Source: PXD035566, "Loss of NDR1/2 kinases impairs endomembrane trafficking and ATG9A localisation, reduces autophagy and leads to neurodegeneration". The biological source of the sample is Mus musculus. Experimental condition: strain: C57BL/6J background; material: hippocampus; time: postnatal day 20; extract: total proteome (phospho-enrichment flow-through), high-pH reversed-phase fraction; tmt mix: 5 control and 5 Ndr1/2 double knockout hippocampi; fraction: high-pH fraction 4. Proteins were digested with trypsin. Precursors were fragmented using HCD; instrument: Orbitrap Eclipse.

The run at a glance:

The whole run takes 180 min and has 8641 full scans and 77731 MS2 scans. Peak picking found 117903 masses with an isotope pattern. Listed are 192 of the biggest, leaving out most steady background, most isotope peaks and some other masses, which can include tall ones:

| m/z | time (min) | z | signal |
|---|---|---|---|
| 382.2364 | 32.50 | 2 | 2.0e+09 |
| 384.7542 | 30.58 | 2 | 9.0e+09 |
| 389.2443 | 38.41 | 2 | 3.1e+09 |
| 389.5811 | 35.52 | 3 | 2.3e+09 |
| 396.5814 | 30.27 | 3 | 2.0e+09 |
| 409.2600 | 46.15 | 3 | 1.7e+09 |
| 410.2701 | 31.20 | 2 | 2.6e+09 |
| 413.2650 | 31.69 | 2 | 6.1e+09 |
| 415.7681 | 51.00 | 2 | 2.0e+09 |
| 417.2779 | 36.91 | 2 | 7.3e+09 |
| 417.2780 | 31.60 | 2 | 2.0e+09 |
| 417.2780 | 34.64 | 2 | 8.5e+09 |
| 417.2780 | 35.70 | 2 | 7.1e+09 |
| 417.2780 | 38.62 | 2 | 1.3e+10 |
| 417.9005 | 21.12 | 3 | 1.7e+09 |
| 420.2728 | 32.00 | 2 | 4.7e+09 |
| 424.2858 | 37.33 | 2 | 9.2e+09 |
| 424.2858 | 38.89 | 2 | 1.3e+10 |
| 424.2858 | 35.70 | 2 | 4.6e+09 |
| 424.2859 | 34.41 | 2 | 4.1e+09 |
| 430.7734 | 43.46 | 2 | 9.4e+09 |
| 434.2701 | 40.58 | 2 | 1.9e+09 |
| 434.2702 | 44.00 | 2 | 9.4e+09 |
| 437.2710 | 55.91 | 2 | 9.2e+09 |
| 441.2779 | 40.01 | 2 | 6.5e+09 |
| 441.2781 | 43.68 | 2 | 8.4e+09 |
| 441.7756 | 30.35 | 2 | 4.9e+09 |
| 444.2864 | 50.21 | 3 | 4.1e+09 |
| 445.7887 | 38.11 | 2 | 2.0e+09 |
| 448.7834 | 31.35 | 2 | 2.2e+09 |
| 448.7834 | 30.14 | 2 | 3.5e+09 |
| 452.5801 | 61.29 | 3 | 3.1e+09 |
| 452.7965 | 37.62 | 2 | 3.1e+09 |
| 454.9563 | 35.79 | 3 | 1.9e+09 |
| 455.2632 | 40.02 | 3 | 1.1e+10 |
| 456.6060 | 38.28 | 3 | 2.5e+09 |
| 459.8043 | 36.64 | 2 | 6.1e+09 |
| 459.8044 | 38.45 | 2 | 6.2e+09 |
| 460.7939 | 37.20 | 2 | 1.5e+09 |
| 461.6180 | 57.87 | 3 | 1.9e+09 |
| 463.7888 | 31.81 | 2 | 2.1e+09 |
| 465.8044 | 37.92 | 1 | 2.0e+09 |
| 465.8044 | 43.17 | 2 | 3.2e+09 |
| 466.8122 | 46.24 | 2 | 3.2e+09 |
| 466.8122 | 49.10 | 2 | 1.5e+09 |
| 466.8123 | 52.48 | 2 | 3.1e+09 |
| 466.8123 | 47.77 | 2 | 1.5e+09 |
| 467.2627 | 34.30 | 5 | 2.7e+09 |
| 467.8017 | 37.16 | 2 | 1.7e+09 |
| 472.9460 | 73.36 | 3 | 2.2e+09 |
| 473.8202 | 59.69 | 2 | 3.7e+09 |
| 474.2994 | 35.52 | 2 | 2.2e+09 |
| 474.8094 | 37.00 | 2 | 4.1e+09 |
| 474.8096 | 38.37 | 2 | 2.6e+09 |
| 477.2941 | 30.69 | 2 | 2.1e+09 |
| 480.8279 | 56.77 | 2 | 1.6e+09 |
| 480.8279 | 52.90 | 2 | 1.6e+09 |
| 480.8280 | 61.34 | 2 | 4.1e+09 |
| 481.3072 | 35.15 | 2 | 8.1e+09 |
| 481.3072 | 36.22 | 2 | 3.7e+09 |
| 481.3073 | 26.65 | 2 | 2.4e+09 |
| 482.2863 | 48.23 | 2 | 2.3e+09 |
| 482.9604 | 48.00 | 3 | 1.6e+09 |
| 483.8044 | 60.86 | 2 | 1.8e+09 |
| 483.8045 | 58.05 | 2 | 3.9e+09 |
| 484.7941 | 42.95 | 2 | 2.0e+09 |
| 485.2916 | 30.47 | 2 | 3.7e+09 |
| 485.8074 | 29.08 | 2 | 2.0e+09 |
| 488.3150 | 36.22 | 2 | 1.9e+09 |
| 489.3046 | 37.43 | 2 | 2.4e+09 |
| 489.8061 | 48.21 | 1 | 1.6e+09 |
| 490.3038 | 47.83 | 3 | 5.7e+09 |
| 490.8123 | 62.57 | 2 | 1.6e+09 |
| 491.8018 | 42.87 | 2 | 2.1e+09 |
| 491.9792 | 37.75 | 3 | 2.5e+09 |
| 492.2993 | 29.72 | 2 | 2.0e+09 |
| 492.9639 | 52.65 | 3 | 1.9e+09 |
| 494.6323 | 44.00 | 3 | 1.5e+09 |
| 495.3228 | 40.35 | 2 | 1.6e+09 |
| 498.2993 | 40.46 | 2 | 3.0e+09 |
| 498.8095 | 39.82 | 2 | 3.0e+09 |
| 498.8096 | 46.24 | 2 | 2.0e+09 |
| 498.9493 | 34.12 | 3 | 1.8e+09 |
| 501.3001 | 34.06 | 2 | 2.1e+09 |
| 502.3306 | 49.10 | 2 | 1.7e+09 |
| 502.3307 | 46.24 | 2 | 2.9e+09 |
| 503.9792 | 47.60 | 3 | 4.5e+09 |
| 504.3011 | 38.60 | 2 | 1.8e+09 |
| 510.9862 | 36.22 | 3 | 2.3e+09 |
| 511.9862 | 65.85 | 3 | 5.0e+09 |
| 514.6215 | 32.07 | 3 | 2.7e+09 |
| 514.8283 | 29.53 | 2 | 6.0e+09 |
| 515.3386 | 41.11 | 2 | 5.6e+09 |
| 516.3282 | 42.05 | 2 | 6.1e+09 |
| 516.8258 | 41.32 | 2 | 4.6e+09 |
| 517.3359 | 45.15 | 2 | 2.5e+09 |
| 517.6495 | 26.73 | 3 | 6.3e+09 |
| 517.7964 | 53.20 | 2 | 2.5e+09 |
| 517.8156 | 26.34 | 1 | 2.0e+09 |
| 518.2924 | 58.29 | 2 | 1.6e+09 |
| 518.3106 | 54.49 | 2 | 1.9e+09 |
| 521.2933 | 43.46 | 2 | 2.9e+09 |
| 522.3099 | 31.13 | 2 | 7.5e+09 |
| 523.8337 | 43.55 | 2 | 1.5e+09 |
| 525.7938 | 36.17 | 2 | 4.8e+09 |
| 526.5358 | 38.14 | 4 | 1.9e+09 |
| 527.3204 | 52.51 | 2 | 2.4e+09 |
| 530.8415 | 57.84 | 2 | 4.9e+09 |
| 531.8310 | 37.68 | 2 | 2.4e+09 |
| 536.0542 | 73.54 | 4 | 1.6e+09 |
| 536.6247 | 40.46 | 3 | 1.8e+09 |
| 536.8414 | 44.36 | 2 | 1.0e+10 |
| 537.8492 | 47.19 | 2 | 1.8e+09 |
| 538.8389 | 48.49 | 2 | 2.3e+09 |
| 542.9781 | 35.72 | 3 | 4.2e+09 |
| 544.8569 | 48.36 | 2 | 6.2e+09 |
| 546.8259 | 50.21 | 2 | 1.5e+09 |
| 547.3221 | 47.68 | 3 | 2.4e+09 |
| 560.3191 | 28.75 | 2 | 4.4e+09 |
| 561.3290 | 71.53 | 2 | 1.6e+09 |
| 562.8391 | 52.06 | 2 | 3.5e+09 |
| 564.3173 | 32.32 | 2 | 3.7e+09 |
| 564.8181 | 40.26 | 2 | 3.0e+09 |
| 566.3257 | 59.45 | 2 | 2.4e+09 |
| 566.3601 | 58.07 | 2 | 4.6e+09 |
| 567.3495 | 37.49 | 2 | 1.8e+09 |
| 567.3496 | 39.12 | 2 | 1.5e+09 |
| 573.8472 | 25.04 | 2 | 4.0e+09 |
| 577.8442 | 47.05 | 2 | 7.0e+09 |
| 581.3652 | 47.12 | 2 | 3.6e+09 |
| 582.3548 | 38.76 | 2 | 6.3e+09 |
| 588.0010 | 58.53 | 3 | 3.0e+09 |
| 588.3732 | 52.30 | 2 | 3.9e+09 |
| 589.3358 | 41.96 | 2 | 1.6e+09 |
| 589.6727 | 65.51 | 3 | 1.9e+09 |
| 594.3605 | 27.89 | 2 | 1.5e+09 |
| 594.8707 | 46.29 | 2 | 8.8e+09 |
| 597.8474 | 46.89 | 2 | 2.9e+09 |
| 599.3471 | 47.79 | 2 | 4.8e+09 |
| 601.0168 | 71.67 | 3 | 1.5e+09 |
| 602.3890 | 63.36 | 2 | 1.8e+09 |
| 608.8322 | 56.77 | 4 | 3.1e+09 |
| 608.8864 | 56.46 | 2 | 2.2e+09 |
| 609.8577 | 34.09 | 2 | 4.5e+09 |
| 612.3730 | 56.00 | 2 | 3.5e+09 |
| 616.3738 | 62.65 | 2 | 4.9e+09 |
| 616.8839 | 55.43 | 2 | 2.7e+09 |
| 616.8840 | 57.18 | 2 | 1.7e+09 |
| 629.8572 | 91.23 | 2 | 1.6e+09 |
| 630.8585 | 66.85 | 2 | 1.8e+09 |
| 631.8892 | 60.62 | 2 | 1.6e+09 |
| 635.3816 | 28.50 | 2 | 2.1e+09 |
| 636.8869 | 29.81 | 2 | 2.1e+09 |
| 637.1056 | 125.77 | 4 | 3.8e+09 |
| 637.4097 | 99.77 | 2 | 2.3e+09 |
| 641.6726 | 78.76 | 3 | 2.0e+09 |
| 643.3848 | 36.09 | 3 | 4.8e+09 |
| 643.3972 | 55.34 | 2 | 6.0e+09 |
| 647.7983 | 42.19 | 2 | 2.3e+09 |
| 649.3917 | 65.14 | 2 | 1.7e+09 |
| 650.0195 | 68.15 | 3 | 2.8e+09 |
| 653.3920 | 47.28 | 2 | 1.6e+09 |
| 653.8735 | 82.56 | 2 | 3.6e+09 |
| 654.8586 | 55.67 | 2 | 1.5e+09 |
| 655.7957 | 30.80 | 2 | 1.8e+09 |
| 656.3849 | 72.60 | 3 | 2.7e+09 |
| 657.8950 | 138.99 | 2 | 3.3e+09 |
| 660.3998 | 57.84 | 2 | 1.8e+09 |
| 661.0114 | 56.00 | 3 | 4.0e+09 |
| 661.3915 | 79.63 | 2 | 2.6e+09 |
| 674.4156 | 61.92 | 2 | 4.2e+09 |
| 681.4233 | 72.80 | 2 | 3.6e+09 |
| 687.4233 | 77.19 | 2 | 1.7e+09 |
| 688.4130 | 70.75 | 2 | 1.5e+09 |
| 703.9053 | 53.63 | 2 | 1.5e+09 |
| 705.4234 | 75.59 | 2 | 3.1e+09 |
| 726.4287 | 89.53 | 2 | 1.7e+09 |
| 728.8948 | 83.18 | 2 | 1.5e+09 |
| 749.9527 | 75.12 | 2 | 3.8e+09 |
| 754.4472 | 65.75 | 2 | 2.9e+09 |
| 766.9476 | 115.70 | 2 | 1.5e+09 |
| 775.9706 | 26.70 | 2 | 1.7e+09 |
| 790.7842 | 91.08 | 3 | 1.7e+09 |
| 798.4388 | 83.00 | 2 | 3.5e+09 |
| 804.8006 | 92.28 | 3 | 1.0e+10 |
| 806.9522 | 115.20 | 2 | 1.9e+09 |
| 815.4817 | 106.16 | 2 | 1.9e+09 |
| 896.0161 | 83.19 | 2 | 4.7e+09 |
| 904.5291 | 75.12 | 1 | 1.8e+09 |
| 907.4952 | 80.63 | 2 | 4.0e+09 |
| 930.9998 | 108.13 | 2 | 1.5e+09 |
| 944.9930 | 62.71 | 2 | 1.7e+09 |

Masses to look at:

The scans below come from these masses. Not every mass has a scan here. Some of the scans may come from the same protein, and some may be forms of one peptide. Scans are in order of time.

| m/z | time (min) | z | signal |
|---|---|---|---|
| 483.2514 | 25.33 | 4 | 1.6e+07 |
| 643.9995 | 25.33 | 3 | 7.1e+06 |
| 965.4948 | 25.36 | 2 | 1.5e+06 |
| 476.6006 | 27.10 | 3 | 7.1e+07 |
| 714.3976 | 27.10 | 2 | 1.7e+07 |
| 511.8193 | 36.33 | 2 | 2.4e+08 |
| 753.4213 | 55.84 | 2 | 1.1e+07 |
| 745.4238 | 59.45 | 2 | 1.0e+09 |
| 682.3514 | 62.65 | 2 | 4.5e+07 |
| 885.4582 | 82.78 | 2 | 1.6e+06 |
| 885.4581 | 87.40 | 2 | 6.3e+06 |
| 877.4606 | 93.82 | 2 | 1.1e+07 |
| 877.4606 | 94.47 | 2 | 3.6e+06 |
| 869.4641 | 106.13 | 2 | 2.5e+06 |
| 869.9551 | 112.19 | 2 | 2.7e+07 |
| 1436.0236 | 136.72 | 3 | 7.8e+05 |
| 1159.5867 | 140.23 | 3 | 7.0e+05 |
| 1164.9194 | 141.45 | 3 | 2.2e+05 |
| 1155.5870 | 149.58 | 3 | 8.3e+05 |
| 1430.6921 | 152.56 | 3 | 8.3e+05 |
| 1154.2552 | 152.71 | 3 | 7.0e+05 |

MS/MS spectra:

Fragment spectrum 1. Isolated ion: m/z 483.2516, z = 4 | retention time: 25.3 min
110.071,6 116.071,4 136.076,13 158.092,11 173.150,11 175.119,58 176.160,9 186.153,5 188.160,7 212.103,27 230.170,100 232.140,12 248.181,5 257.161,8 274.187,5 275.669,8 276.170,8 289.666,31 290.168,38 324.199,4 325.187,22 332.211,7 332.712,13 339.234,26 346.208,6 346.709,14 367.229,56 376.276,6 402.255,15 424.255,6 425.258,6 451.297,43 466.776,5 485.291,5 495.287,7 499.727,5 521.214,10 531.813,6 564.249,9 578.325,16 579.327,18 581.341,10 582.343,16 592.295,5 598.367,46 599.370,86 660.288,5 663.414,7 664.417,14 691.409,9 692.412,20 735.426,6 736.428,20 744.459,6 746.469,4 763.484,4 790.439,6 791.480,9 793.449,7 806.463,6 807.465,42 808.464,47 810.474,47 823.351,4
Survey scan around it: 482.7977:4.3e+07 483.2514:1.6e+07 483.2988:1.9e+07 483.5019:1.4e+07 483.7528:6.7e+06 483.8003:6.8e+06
Putative peptide: (tmt)-K(tmt)TDEGTYRC(cam)EGR - 90%
Fragment assignments: 230.170 = tag ion; 175.119 = y1+; 402.255 = b3++; 136.076 = immonium Y; 232.140 = y2+; 158.092 = y1-NH3+; 521.214 = y4+; 564.249 = y9++; 495.287 = b5++; 499.727 = y8++; 660.288 = y5-NH3+; 466.776 = b4++; 823.351 = y6-NH3+

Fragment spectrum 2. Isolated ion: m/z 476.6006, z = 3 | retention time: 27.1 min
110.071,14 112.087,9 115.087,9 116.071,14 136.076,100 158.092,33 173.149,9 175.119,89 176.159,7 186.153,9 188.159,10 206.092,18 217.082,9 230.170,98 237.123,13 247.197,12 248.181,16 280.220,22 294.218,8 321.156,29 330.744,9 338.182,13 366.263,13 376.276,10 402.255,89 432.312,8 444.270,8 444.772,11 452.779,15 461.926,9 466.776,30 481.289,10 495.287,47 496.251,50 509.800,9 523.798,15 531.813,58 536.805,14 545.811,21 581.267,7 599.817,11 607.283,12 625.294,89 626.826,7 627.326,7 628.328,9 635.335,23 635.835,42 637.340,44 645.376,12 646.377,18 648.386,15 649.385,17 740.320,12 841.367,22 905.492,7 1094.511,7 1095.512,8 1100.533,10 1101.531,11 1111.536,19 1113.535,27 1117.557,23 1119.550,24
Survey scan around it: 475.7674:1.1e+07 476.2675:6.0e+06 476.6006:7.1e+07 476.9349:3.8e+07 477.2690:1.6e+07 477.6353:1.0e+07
Relative to scan 1, this peptide measures about 502.20 Da lighter. Recurring here: scan 1's b3++, b4++, b5++ and y1+.
Putative peptide: (tmt)-K(tmt)TDEGTYR - 99%
Fragment assignments: 136.076 = immonium Y; 230.170 = tag ion; 625.294 = y5+; 402.255 = b3++; 175.119 = y1+; 496.251 = y4+; 495.287 = b5++; 158.092 = y1-NH3+; 466.776 = b4++; 321.156 = y2-NH3+; 841.367 = y7+; 545.811 = b6++; 536.805 = b6-H2O++; 338.182 = y2+; 607.283 = y5-H2O+; 740.320 = y6+; 112.087 = immonium R-NH3; 217.082 = internal TD; 294.218 = b1++

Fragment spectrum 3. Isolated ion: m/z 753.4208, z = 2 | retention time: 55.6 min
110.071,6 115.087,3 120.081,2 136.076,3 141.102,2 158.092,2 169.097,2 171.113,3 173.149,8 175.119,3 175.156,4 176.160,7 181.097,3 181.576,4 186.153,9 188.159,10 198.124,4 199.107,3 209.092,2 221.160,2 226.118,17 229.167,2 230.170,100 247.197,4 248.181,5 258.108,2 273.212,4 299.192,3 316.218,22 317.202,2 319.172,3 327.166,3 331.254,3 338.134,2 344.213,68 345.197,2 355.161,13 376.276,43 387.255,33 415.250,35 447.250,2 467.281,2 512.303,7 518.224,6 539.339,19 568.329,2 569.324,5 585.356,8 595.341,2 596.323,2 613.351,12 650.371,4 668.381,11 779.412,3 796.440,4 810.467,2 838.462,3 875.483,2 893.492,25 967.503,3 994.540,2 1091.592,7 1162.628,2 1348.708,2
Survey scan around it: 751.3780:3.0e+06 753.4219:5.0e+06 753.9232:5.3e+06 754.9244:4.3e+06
Putative peptide: no confident match

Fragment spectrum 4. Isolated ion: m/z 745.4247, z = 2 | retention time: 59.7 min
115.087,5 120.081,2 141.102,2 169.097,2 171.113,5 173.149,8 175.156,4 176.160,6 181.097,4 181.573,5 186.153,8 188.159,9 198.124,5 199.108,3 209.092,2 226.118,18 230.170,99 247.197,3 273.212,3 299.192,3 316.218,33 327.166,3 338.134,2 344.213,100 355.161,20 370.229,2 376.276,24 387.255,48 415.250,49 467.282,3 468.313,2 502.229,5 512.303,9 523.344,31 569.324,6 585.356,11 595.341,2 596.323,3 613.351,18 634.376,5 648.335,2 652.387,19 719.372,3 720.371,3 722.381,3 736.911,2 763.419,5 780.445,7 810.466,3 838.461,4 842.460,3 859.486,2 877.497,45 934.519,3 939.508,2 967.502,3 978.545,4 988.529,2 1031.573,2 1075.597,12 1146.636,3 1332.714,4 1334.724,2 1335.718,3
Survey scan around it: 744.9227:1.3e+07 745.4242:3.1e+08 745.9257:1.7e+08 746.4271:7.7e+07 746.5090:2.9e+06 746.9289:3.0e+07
Putative peptide: (tmt)-NAPTPQEFK(tmt) - 99%
Fragment assignments: 344.213 = b1+; 230.170 = tag ion; 415.250 = b2+; 387.255 = a2+; 877.497 = y5+; 316.218 = a1+; 523.344 = y2+; 376.276 = y1+; 355.161 = internal PQE; 652.387 = y3+; 226.118 = internal PQ; 613.351 = b4+; 1075.597 = y7+; 585.356 = a4+; 512.303 = b3+; 780.445 = y4+; 502.229 = internal PQEF; 763.419 = y4-NH3+; 198.124 = internal PQ-CO; 171.113 = internal PT-CO; 634.376 = y3-H2O+; 978.545 = y6+; 181.097 = internal PT-H2O; 838.461 = b6+; 199.108 = internal PT; 810.466 = a6+; 596.323 = b4-NH3+; 967.502 = b7+; 327.166 = internal TPQ; 1146.636 = y8+; 939.508 = a7+; 141.102 = internal AP-CO; 736.911 = prec-NH3++; 120.081 = immonium F; 595.341 = b4-H2O+; 169.097 = internal AP; 859.486 = y5-H2O+

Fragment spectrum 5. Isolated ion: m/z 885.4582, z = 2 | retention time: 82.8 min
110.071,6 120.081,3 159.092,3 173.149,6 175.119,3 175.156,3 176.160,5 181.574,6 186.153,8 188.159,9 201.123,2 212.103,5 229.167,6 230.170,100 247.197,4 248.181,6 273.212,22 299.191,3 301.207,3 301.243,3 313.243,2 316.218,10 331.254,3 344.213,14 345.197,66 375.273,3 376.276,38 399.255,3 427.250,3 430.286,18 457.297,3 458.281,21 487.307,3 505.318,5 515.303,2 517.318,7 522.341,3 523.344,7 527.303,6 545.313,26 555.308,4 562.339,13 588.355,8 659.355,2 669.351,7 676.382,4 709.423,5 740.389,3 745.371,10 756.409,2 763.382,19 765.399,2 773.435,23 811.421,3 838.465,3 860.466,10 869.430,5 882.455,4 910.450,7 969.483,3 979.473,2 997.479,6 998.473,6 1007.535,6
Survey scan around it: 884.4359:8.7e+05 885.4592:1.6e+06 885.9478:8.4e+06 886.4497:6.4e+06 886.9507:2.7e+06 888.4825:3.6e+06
Putative peptide: (tmt)-DISW(diox)FSPNGEK(tmt) - 90%
Fragment assignments: 230.170 = tag ion; 345.197 = b1+; 376.276 = y1+; 545.313 = b3+; 773.435 = y5+; 458.281 = b2+; 763.382 = b4+; 430.286 = a2+; 562.339 = y3+; 745.371 = b4-H2O+; 860.466 = y6+; 517.318 = a3+; 910.450 = b5+; 1007.535 = y7+; 527.303 = b3-H2O+; 997.479 = b6+; 505.318 = y2+; 212.103 = internal PN; 882.455 = a5+; 676.382 = y4+; 120.081 = immonium F; 969.483 = a6+; 487.307 = y2-H2O+; 159.092 = immonium W; 659.355 = y4-NH3+; 979.473 = b6-H2O+; 756.409 = y5-NH3+; 201.123 = internal IS

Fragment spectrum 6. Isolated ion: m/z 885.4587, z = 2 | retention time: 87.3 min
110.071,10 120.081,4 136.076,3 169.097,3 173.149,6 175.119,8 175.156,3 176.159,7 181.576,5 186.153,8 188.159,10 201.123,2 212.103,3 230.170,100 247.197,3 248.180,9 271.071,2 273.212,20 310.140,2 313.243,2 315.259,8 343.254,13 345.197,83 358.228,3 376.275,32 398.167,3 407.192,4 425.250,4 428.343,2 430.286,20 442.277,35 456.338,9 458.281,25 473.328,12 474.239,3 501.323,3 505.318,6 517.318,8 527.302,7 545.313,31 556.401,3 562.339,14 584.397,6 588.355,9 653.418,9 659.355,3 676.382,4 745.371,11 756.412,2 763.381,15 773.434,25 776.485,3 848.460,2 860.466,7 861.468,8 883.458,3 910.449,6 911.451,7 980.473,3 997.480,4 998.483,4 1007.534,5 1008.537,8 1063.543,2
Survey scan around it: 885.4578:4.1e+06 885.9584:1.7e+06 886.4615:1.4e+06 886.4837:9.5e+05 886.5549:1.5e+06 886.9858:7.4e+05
Same precursor as scan 5, but 5 min later. Shared peaks include that scan's b6+, y1+, y2+, y3+, y4+, y5+, y6+ and y7+.
Putative peptide: (tmt)-DISW(diox)FSPNGEK(tmt) - 90%
Fragment assignments: 230.170 = tag ion; 345.197 = b1+; 376.275 = y1+; 545.313 = b3+; 458.281 = b2+; 773.434 = y5+; 430.286 = a2+; 763.381 = b4+; 562.339 = y3+; 745.371 = b4-H2O+; 517.318 = a3+; 527.302 = b3-H2O+; 860.466 = y6+; 910.449 = b5+; 505.318 = y2+; 1007.534 = y7+; 676.382 = y4+; 998.483 = b6+ iso1; 120.081 = immonium F; 997.480 = b6+; 212.103 = internal PN; 398.167 = internal PNGE; 659.355 = y4-NH3+; 756.412 = y5-NH3+; 201.123 = internal IS

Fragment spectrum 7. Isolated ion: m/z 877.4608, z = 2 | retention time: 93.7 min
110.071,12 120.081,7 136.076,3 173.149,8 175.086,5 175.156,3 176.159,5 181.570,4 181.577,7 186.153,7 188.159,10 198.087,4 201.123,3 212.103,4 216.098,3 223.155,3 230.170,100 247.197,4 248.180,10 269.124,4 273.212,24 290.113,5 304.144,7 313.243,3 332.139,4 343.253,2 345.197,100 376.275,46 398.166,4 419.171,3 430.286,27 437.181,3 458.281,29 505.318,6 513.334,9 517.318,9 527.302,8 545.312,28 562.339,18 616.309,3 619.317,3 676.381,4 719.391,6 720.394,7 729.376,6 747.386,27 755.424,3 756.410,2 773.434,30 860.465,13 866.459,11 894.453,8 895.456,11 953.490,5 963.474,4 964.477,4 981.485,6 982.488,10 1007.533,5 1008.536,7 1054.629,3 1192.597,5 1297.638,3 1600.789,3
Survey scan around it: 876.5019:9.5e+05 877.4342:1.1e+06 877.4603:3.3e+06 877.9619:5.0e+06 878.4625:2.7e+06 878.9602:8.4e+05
Against scan 5, the neutral mass is about 15.99 Da lighter. Shared peaks include that scan's b3+, y1+, y2+, y3+, y4+, y5+, y6+ and y7+. Shifted by that mass: that scan's b4+ to 747.386, b5+ to 894.453, b6+ to 981.485.
Putative peptide: (tmt)-DISW(ox)FSPNGEK(tmt) - 75%
Fragment assignments: 345.197 = b1+; 230.170 = tag ion; 376.275 = y1+; 773.434 = y5+; 458.281 = b2+; 545.312 = b3+; 430.286 = a2+; 747.386 = b4+; 562.339 = y3+; 860.465 = y6+; 866.459 = a5+; 517.318 = a3+; 894.453 = b5+; 527.302 = b3-H2O+; 120.081 = immonium F; 505.318 = y2+; 719.391 = a4+; 981.485 = b6+; 729.376 = b4-H2O+; 290.113 = internal SW(ox); 1007.533 = y7+; 953.490 = a6+; 676.381 = y4+; 398.166 = internal PNGE; 964.477 = b6-H2O+ iso1; 212.103 = internal PN; 963.474 = b6-H2O+; 269.124 = internal PNG; 419.171 = internal SW(ox)F-H2O; 437.181 = internal SW(ox)F; 201.123 = internal IS; 755.424 = y5-H2O+; 756.410 = y5-NH3+

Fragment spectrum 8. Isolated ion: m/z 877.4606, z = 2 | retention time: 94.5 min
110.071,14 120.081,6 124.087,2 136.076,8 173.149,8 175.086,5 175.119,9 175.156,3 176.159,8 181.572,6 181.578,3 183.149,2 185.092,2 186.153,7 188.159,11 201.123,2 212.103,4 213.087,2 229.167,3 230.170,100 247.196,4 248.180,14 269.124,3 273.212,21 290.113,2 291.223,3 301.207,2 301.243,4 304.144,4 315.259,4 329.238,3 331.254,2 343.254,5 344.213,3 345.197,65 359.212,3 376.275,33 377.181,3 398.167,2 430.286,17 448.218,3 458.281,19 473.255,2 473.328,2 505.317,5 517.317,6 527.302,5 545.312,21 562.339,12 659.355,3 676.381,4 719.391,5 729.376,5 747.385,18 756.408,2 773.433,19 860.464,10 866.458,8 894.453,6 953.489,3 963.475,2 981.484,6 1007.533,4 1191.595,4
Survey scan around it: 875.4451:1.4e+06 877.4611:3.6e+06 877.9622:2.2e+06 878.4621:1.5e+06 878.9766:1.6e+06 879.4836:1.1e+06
Compared with scan 5, this peptide measures about 16.00 Da lighter. Shared peaks include scan 5's b3+, y1+, y2+, y3+, y4+, y5+, y6+ and y7+. Shifted by that mass: that scan's b4+ to 747.385, b5+ to 894.453, b6+ to 981.484.
Putative peptide: (tmt)-DISW(ox)FSPNGEK(tmt) - 75%
Fragment assignments: 230.170 = tag ion; 345.197 = b1+; 376.275 = y1+; 545.312 = b3+; 773.433 = y5+; 458.281 = b2+; 747.385 = b4+; 430.286 = a2+; 562.339 = y3+; 860.464 = y6+; 866.458 = a5+; 894.453 = b5+; 981.484 = b6+; 120.081 = immonium F; 517.317 = a3+; 719.391 = a4+; 505.317 = y2+; 527.302 = b3-H2O+; 729.376 = b4-H2O+; 1191.595 = y8-H2O+; 212.103 = internal PN; 1007.533 = y7+; 676.381 = y4+; 953.489 = a6+; 269.124 = internal PNG; 659.355 = y4-NH3+; 398.167 = internal PNGE; 290.113 = internal SW(ox); 963.475 = b6-H2O+; 185.092 = internal SP; 756.408 = y5-NH3+; 201.123 = internal IS

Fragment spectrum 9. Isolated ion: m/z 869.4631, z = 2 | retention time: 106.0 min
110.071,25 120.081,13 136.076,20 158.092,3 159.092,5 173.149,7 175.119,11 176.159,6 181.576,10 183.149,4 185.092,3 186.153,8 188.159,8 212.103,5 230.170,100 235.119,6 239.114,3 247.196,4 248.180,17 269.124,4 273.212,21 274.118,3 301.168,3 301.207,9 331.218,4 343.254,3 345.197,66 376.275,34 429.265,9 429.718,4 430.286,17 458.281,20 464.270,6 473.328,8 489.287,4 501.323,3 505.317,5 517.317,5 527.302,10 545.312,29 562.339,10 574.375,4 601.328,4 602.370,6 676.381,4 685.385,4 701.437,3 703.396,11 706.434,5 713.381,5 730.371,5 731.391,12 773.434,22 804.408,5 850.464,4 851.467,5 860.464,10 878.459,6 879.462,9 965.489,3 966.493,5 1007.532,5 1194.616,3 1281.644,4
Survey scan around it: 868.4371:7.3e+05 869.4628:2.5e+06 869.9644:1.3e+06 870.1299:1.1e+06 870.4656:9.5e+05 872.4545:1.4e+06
Compared with scan 5, the neutral mass is about 31.99 Da lighter. The peaks in common include scan 5's b3+, y1+, y2+, y3+, y4+, y5+, y6+ and y7+. Moved by the same mass: scan 5's b4+ to 731.391, b5+ to 878.459, b6+ to 965.489.
Putative peptide: (tmt)-DISWFSPNGEK(tmt) - 99%
Fragment assignments: 230.170 = tag ion; 345.197 = b1+; 376.275 = y1+; 545.312 = b3+; 773.434 = y5+; 458.281 = b2+; 430.286 = a2+; 120.081 = immonium F; 731.391 = b4+; 703.396 = a4+; 860.464 = y6+; 527.302 = b3-H2O+; 562.339 = y3+; 878.459 = b5+; 517.317 = a3+; 505.317 = y2+; 713.381 = b4-H2O+; 159.092 = immonium W; 1007.532 = y7+; 212.103 = internal PN; 850.464 = a5+; 676.381 = y4+; 269.124 = internal PNG; 965.489 = b6+; 274.118 = internal SW; 185.092 = internal SP

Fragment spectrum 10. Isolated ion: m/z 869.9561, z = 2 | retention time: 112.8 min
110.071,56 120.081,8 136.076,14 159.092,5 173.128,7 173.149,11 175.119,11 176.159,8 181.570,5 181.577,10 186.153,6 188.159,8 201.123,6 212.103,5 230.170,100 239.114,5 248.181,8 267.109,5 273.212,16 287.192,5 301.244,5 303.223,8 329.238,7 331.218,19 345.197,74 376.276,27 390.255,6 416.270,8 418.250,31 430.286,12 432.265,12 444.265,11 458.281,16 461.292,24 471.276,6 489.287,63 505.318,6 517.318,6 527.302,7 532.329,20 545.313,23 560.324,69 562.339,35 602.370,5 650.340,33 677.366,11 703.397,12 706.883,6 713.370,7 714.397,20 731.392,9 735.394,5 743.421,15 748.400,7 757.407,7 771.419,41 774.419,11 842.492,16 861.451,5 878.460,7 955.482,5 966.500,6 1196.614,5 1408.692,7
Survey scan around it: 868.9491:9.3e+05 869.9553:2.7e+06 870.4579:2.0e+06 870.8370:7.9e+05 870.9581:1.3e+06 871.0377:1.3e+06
Against scan 9, this peptide measures about 0.99 Da heavier. The peaks in common include scan 9's b1+, b2+, b3+, b4+, b5+, y1+, y2+ and y3+. Moved by the same mass: scan 9's y4+ to 677.366, y5+ to 774.419, y6+ to 861.451.
Putative peptide: (tmt)-DISWFSPN(deam)GEK(tmt) - 99%
Fragment assignments: 230.170 = tag ion; 345.197 = b1+; 562.339 = y3+; 376.276 = y1+; 545.313 = b3+; 458.281 = b2+; 703.397 = a4+; 430.286 = a2+; 774.419 = y5+; 677.366 = y4+; 731.392 = b4+; 120.081 = immonium F; 878.460 = b5+; 527.302 = b3-H2O+; 517.318 = a3+; 505.318 = y2+; 861.451 = y6+; 159.092 = immonium W

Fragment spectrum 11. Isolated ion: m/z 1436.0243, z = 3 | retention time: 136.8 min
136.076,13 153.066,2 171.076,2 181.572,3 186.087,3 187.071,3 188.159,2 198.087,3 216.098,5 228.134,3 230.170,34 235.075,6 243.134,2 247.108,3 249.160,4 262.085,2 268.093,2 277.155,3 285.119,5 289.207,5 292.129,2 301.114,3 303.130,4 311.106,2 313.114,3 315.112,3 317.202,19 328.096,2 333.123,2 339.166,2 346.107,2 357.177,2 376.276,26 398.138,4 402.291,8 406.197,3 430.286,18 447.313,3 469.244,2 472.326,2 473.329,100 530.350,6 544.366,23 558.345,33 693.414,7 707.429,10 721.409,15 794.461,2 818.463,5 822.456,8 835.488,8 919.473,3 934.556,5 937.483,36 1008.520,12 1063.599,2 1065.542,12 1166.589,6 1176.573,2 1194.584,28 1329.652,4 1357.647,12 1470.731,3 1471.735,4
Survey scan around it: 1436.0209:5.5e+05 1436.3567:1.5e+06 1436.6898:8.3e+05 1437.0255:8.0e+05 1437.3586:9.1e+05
Putative peptide: (tmt)-SIQYTDAGEYIC(cam)TASNTIGQDSQSM(ox)YLEVQYAPK(tmt) - 99%
Fragment assignments: 473.329 = y2+; 937.483 = b6+; 230.170 = tag ion; 558.345 = b3+; 1194.584 = b9+; 376.276 = y1+; 544.366 = y3+; 317.202 = b1+; 430.286 = b2+; 721.409 = b4+; 136.076 = immonium Y; 1357.647 = b10+; 1065.542 = b8+; 1008.520 = b7+; 707.429 = y4+; 822.456 = b5+; 835.488 = y5+; 402.291 = a2+; 693.414 = a4+; 1166.589 = a9+; 530.350 = a3+; 235.075 = internal SM(ox); 285.119 = internal SNT-H2O; 934.556 = y6+; 818.463 = y5-NH3+; 289.207 = a1+; 216.098 = internal NT; 1471.735 = b11+ iso1; 1329.652 = y22-H2O++; 249.160 = internal YI-CO; 303.130 = internal SNT; 398.138 = internal SM(ox)Y; 1470.731 = b11+; 277.155 = internal YI; 198.087 = internal NT-H2O; 228.134 = internal VQ; 315.112 = internal C(cam)TA-H2O; 186.087 = internal GQ; 301.114 = internal GQD; 406.197 = internal EYI; 919.473 = b6-H2O+; 187.071 = internal DA; 1063.599 = y7+; 243.134 = internal LE; 292.129 = internal QY; 262.085 = internal C(cam)T; 794.461 = a5+; 333.123 = internal C(cam)TA; 1176.573 = b9-H2O+; 311.106 = internal M(ox)Y; 357.177 = internal EVQ; 339.166 = internal EVQ-H2O

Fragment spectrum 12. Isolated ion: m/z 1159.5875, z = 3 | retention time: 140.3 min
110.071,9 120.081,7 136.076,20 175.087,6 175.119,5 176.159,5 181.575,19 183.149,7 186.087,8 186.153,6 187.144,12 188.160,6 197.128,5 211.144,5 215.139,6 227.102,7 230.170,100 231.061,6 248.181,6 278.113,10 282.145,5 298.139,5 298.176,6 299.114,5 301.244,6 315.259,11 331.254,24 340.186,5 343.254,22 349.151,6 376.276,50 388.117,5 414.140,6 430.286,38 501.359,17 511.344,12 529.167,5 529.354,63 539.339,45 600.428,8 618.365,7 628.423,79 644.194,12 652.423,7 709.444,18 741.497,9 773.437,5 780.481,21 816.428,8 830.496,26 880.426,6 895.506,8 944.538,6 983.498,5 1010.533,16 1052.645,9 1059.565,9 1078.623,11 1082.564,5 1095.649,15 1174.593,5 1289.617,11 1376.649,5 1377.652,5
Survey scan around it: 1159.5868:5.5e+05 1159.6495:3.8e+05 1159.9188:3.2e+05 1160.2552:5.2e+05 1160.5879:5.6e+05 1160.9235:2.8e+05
Putative peptide: (tmt)-ISVVW(ox)NDDDSSTLTIYNANIDDAGIYK(tmt) - 90%
Fragment assignments: 230.170 = tag ion; 628.423 = b4+; 529.354 = b3+; 376.276 = y1+; 539.339 = y2+; 430.286 = b2+; 830.496 = b5+; 343.254 = b1+; 780.481 = y5+; 136.076 = immonium Y; 709.444 = y4+; 501.359 = a3+; 1010.533 = y7+; 187.144 = internal TL-CO; 511.344 = b3-H2O+; 1289.617 = b9+; 315.259 = a1+; 278.113 = internal YN; 1059.565 = b7+; 895.506 = y6+; 600.428 = a4+; 186.087 = internal NA; 652.423 = y3+; 944.538 = b6+; 349.151 = internal YNA; 215.139 = internal TL; 231.061 = internal DD; 1174.593 = b8+; 197.128 = internal TL-H2O; 1376.649 = b10+; 1377.652 = b10+ iso1

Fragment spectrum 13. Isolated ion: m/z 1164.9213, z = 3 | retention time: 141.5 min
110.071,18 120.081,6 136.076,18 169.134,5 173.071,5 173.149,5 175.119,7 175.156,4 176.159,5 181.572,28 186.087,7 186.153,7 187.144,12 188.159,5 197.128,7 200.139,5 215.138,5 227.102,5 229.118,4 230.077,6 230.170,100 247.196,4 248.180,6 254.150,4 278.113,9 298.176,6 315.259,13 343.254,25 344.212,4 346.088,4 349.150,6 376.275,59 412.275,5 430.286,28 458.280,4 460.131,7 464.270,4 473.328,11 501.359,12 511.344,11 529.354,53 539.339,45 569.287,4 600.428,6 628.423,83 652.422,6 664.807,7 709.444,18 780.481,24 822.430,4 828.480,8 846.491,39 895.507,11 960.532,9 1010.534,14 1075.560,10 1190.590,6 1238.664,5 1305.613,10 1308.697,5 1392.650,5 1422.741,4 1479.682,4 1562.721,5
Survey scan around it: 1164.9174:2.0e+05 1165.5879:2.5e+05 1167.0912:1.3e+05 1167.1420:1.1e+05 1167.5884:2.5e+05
Compared with scan 12, the neutral mass is about 16.00 Da heavier. Shared peaks include that scan's b4+, y1+, y2+, y3+, y4+, y5+, y6+ and y7+. Shifted by that mass: that scan's b5+ to 846.491, b6+ to 960.532, b7+ to 1075.560, b8+ to 1190.590, b9+ to 1305.613.
Putative peptide: (tmt)-ISVVW(diox)NDDDSSTLTIYNANIDDAGIYK(tmt) - 90%
Fragment assignments: 230.170 = tag ion; 628.423 = b4+; 376.275 = y1+; 529.354 = b3+; 539.339 = y2+; 846.491 = b5+; 430.286 = b2+; 343.254 = b1+; 780.481 = y5+; 709.444 = y4+; 136.076 = immonium Y; 1010.534 = y7+; 315.259 = a1+; 501.359 = a3+; 187.144 = internal TL-CO; 895.507 = y6+; 511.344 = b3-H2O+; 1075.560 = b7+; 1305.613 = b9+; 960.532 = b6+; 278.113 = internal YN; 828.480 = b5-H2O+; 460.131 = internal NDDD; 197.128 = internal TL-H2O; 186.087 = internal NA; 652.422 = y3+; 349.150 = internal YNA; 230.077 = internal ND; 600.428 = a4+; 1190.590 = b8+; 1308.697 = y10+; 1562.721 = b12-H2O+; 1392.650 = b10+; 215.138 = internal TL; 412.275 = b2-H2O+; 1422.741 = y11+; 229.118 = internal ID; 1479.682 = b11+; 346.088 = internal DDD

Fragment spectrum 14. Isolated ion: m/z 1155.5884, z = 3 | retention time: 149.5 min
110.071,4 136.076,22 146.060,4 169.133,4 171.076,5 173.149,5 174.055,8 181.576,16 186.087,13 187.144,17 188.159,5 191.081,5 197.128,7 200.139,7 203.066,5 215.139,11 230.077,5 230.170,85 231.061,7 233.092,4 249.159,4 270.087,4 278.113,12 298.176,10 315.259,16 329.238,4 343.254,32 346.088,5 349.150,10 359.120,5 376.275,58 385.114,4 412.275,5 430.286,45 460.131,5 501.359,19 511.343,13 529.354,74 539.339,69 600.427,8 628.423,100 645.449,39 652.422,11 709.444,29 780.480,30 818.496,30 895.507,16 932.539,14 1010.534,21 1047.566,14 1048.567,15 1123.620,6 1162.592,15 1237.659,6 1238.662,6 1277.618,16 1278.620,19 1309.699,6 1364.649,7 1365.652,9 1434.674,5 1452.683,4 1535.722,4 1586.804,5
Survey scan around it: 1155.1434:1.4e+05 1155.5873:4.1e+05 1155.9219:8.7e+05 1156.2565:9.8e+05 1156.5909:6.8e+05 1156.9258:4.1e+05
Relative to scan 12, the neutral mass is about 12.00 Da lighter. The peaks in common include scan 12's b4+, y1+, y2+, y3+, y4+, y5+, y6+ and y7+. Shifted by that mass: scan 12's b5+ to 818.496, b6+ to 932.539, b7+ to 1047.566, b8+ to 1162.592, b9+ to 1277.618.
Putative peptide: (tmt)-ISVVW(kyn)NDDDSSTLTIYNANIDDAGIYK(tmt) - 90%
Fragment assignments: 628.423 = b4+; 230.170 = tag ion; 529.354 = b3+; 539.339 = y2+; 376.275 = y1+; 430.286 = b2+; 343.254 = b1+; 818.496 = b5+; 780.480 = y5+; 709.444 = y4+; 136.076 = immonium Y; 1010.534 = y7+; 501.359 = a3+; 1278.620 = b9+ iso1; 187.144 = internal TL-CO; 315.259 = a1+; 1277.618 = b9+; 895.507 = y6+; 1048.567 = b7+ iso1; 1162.592 = b8+; 932.539 = b6+; 1047.566 = b7+; 511.343 = b3-H2O+; 186.087 = internal NA; 278.113 = internal YN; 215.139 = internal TL; 652.422 = y3+; 349.150 = internal YNA; 1365.652 = b10+ iso1; 600.427 = a4+; 231.061 = internal DD; 197.128 = internal TL-H2O; 1364.649 = b10+; 1238.662 = y9+ iso1; 1123.620 = y8+; 1237.659 = y9+; 412.275 = b2-H2O+; 460.131 = internal NDDD; 203.066 = internal DS; 230.077 = internal ND; 359.120 = internal DDAG; 346.088 = internal DDD

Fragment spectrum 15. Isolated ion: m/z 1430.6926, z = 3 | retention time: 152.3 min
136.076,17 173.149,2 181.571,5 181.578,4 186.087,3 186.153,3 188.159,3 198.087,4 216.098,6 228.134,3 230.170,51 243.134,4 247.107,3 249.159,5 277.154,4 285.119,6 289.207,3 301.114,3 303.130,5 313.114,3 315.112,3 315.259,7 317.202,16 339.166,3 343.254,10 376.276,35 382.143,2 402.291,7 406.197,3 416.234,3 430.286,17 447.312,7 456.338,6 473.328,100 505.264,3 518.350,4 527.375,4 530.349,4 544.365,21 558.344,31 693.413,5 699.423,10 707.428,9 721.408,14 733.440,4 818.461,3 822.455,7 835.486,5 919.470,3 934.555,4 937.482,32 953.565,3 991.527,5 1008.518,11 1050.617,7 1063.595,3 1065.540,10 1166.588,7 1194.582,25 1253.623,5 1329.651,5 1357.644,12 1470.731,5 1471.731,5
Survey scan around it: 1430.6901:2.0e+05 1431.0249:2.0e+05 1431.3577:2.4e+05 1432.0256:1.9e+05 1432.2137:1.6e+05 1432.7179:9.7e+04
Against scan 11, the neutral mass is about 16.00 Da lighter. Recurring here: scan 11's b11+, y1+, y2+, y3+, y4+, y5+, y6+ and y7+.
Putative peptide: (tmt)-SIQYTDAGEYIC(cam)TASNTIGQDSQSMYLEVQYAPK(tmt) - 99%
Fragment assignments: 473.328 = y2+; 230.170 = tag ion; 376.276 = y1+; 937.482 = b6+; 558.344 = b3+; 1194.582 = b9+; 544.365 = y3+; 430.286 = b2+; 136.076 = immonium Y; 317.202 = b1+; 721.408 = b4+; 1357.644 = b10+; 1008.518 = b7+; 1065.540 = b8+; 707.428 = y4+; 822.455 = b5+; 1166.588 = a9+; 402.291 = a2+; 285.119 = internal SNT-H2O; 216.098 = internal NT; 835.486 = y5+; 1329.651 = a10+; 249.159 = internal YI-CO; 693.413 = a4+; 1471.731 = b11+ iso1; 303.130 = internal SNT; 1470.731 = b11+; 530.349 = a3+; 198.087 = internal NT-H2O; 934.555 = y6+; 277.154 = internal YI; 243.134 = internal LE; 818.461 = y5-NH3+; 301.114 = internal GQD; 228.134 = internal VQ; 406.197 = internal EYI; 289.207 = a1+; 1063.595 = y7+; 505.264 = internal YLEV; 186.087 = internal GQ; 919.470 = b6-H2O+; 382.143 = internal SMY

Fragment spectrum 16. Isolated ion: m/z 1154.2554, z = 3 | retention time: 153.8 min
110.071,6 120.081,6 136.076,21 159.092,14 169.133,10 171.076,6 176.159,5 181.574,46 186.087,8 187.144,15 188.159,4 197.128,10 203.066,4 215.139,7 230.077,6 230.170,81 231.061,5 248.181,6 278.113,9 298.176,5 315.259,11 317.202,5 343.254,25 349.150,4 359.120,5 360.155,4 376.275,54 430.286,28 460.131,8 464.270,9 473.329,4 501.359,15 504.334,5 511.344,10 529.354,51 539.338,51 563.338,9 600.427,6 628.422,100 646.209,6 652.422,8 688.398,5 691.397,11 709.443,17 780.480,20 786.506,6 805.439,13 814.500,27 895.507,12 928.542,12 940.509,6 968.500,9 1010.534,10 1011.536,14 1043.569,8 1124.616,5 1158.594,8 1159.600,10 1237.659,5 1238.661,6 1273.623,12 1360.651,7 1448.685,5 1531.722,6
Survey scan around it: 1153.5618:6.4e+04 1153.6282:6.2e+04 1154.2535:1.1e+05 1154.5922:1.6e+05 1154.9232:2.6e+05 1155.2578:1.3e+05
Against scan 14, the neutral mass is about 4.00 Da lighter. Shared peaks include that scan's y1+, y2+, y3+, y4+, y5+, y6+, y7+ and y9+. Moved by the same mass: scan 14's b5+ to 814.500, b6+ to 928.542, b7+ to 1043.569, b8+ to 1158.594, b9+ to 1273.623.
Putative peptide: (tmt)-ISVVWNDDDSSTLTIYNANIDDAGIYK(tmt) - 99%
Fragment assignments: 628.422 = b4+; 230.170 = tag ion; 376.275 = y1+; 539.338 = y2+; 529.354 = b3+; 430.286 = b2+; 814.500 = b5+; 343.254 = b1+; 136.076 = immonium Y; 780.480 = y5+; 709.443 = y4+; 501.359 = a3+; 187.144 = internal TL-CO; 159.092 = immonium W; 895.507 = y6+; 1273.623 = b9+; 928.542 = b6+; 315.259 = a1+; 1159.600 = b8+ iso1; 197.128 = internal TL-H2O; 511.344 = b3-H2O+; 1010.534 = y7+; 278.113 = internal YN; 1043.569 = b7+; 186.087 = internal NA; 460.131 = internal NDDD; 652.422 = y3+; 1158.594 = b8+; 215.139 = internal TL; 1360.651 = b10+; 600.427 = a4+; 1531.722 = b12-NH3+; 1238.661 = y9+ iso1; 786.506 = a5+; 230.077 = internal ND; 359.120 = internal DDAG; 231.061 = internal DD; 1237.659 = y9+; 349.150 = internal YNA; 203.066 = internal DS

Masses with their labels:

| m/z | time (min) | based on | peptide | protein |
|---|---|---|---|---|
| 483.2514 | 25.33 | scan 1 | (tmt)-K(tmt)TDEGTYRC(cam)EGR | Ncam1 |
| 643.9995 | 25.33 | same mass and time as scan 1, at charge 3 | (tmt)-K(tmt)TDEGTYRC(cam)EGR | Ncam1 |
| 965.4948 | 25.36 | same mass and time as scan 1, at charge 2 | (tmt)-K(tmt)TDEGTYRC(cam)EGR | Ncam1 |
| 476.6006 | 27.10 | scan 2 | (tmt)-K(tmt)TDEGTYR | Ncam1 |
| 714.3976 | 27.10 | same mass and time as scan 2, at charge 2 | (tmt)-K(tmt)TDEGTYR | Ncam1 |
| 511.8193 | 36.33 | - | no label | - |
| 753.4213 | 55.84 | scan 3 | no label | - |
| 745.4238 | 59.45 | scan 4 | (tmt)-NAPTPQEFK(tmt) | Ncam1 |
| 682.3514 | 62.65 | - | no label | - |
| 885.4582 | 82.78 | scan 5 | (tmt)-DISW(diox)FSPNGEK(tmt) | Ncam1 |
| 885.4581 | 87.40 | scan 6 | (tmt)-DISW(diox)FSPNGEK(tmt) | Ncam1 |
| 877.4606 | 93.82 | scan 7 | (tmt)-DISW(ox)FSPNGEK(tmt) (uncertain) | Ncam1, if the peptide is right |
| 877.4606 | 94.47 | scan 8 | (tmt)-DISW(ox)FSPNGEK(tmt) (uncertain) | Ncam1, if the peptide is right |
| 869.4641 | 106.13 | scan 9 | (tmt)-DISWFSPNGEK(tmt) | Ncam1 |
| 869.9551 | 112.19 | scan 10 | (tmt)-DISWFSPN(deam)GEK(tmt) | Ncam1 |
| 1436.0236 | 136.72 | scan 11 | (tmt)-SIQYTDAGEYIC(cam)TASNTIGQDSQSM(ox)YLEVQYAPK(tmt) | a variant or close relative of Ncam1 |
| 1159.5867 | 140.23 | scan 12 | (tmt)-ISVVW(ox)NDDDSSTLTIYNANIDDAGIYK(tmt) | Ncam1 |
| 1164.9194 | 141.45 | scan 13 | (tmt)-ISVVW(diox)NDDDSSTLTIYNANIDDAGIYK(tmt) | Ncam1 |
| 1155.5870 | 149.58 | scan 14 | (tmt)-ISVVW(kyn)NDDDSSTLTIYNANIDDAGIYK(tmt) | Ncam1 |
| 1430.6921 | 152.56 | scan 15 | (tmt)-SIQYTDAGEYIC(cam)TASNTIGQDSQSMYLEVQYAPK(tmt) | a variant or close relative of Ncam1 |
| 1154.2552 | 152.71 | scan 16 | (tmt)-ISVVWNDDDSSTLTIYNANIDDAGIYK(tmt) | Ncam1 |

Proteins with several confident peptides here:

- Scans 1, 2, 4, 5, 6, 9, 10, 11, 12, 13, 14, 15 and 16: 6 peptides of Neural cell adhesion molecule 1 (Ncam1, P13595) or of its close relatives. Scans 7 and 8 may belong here too.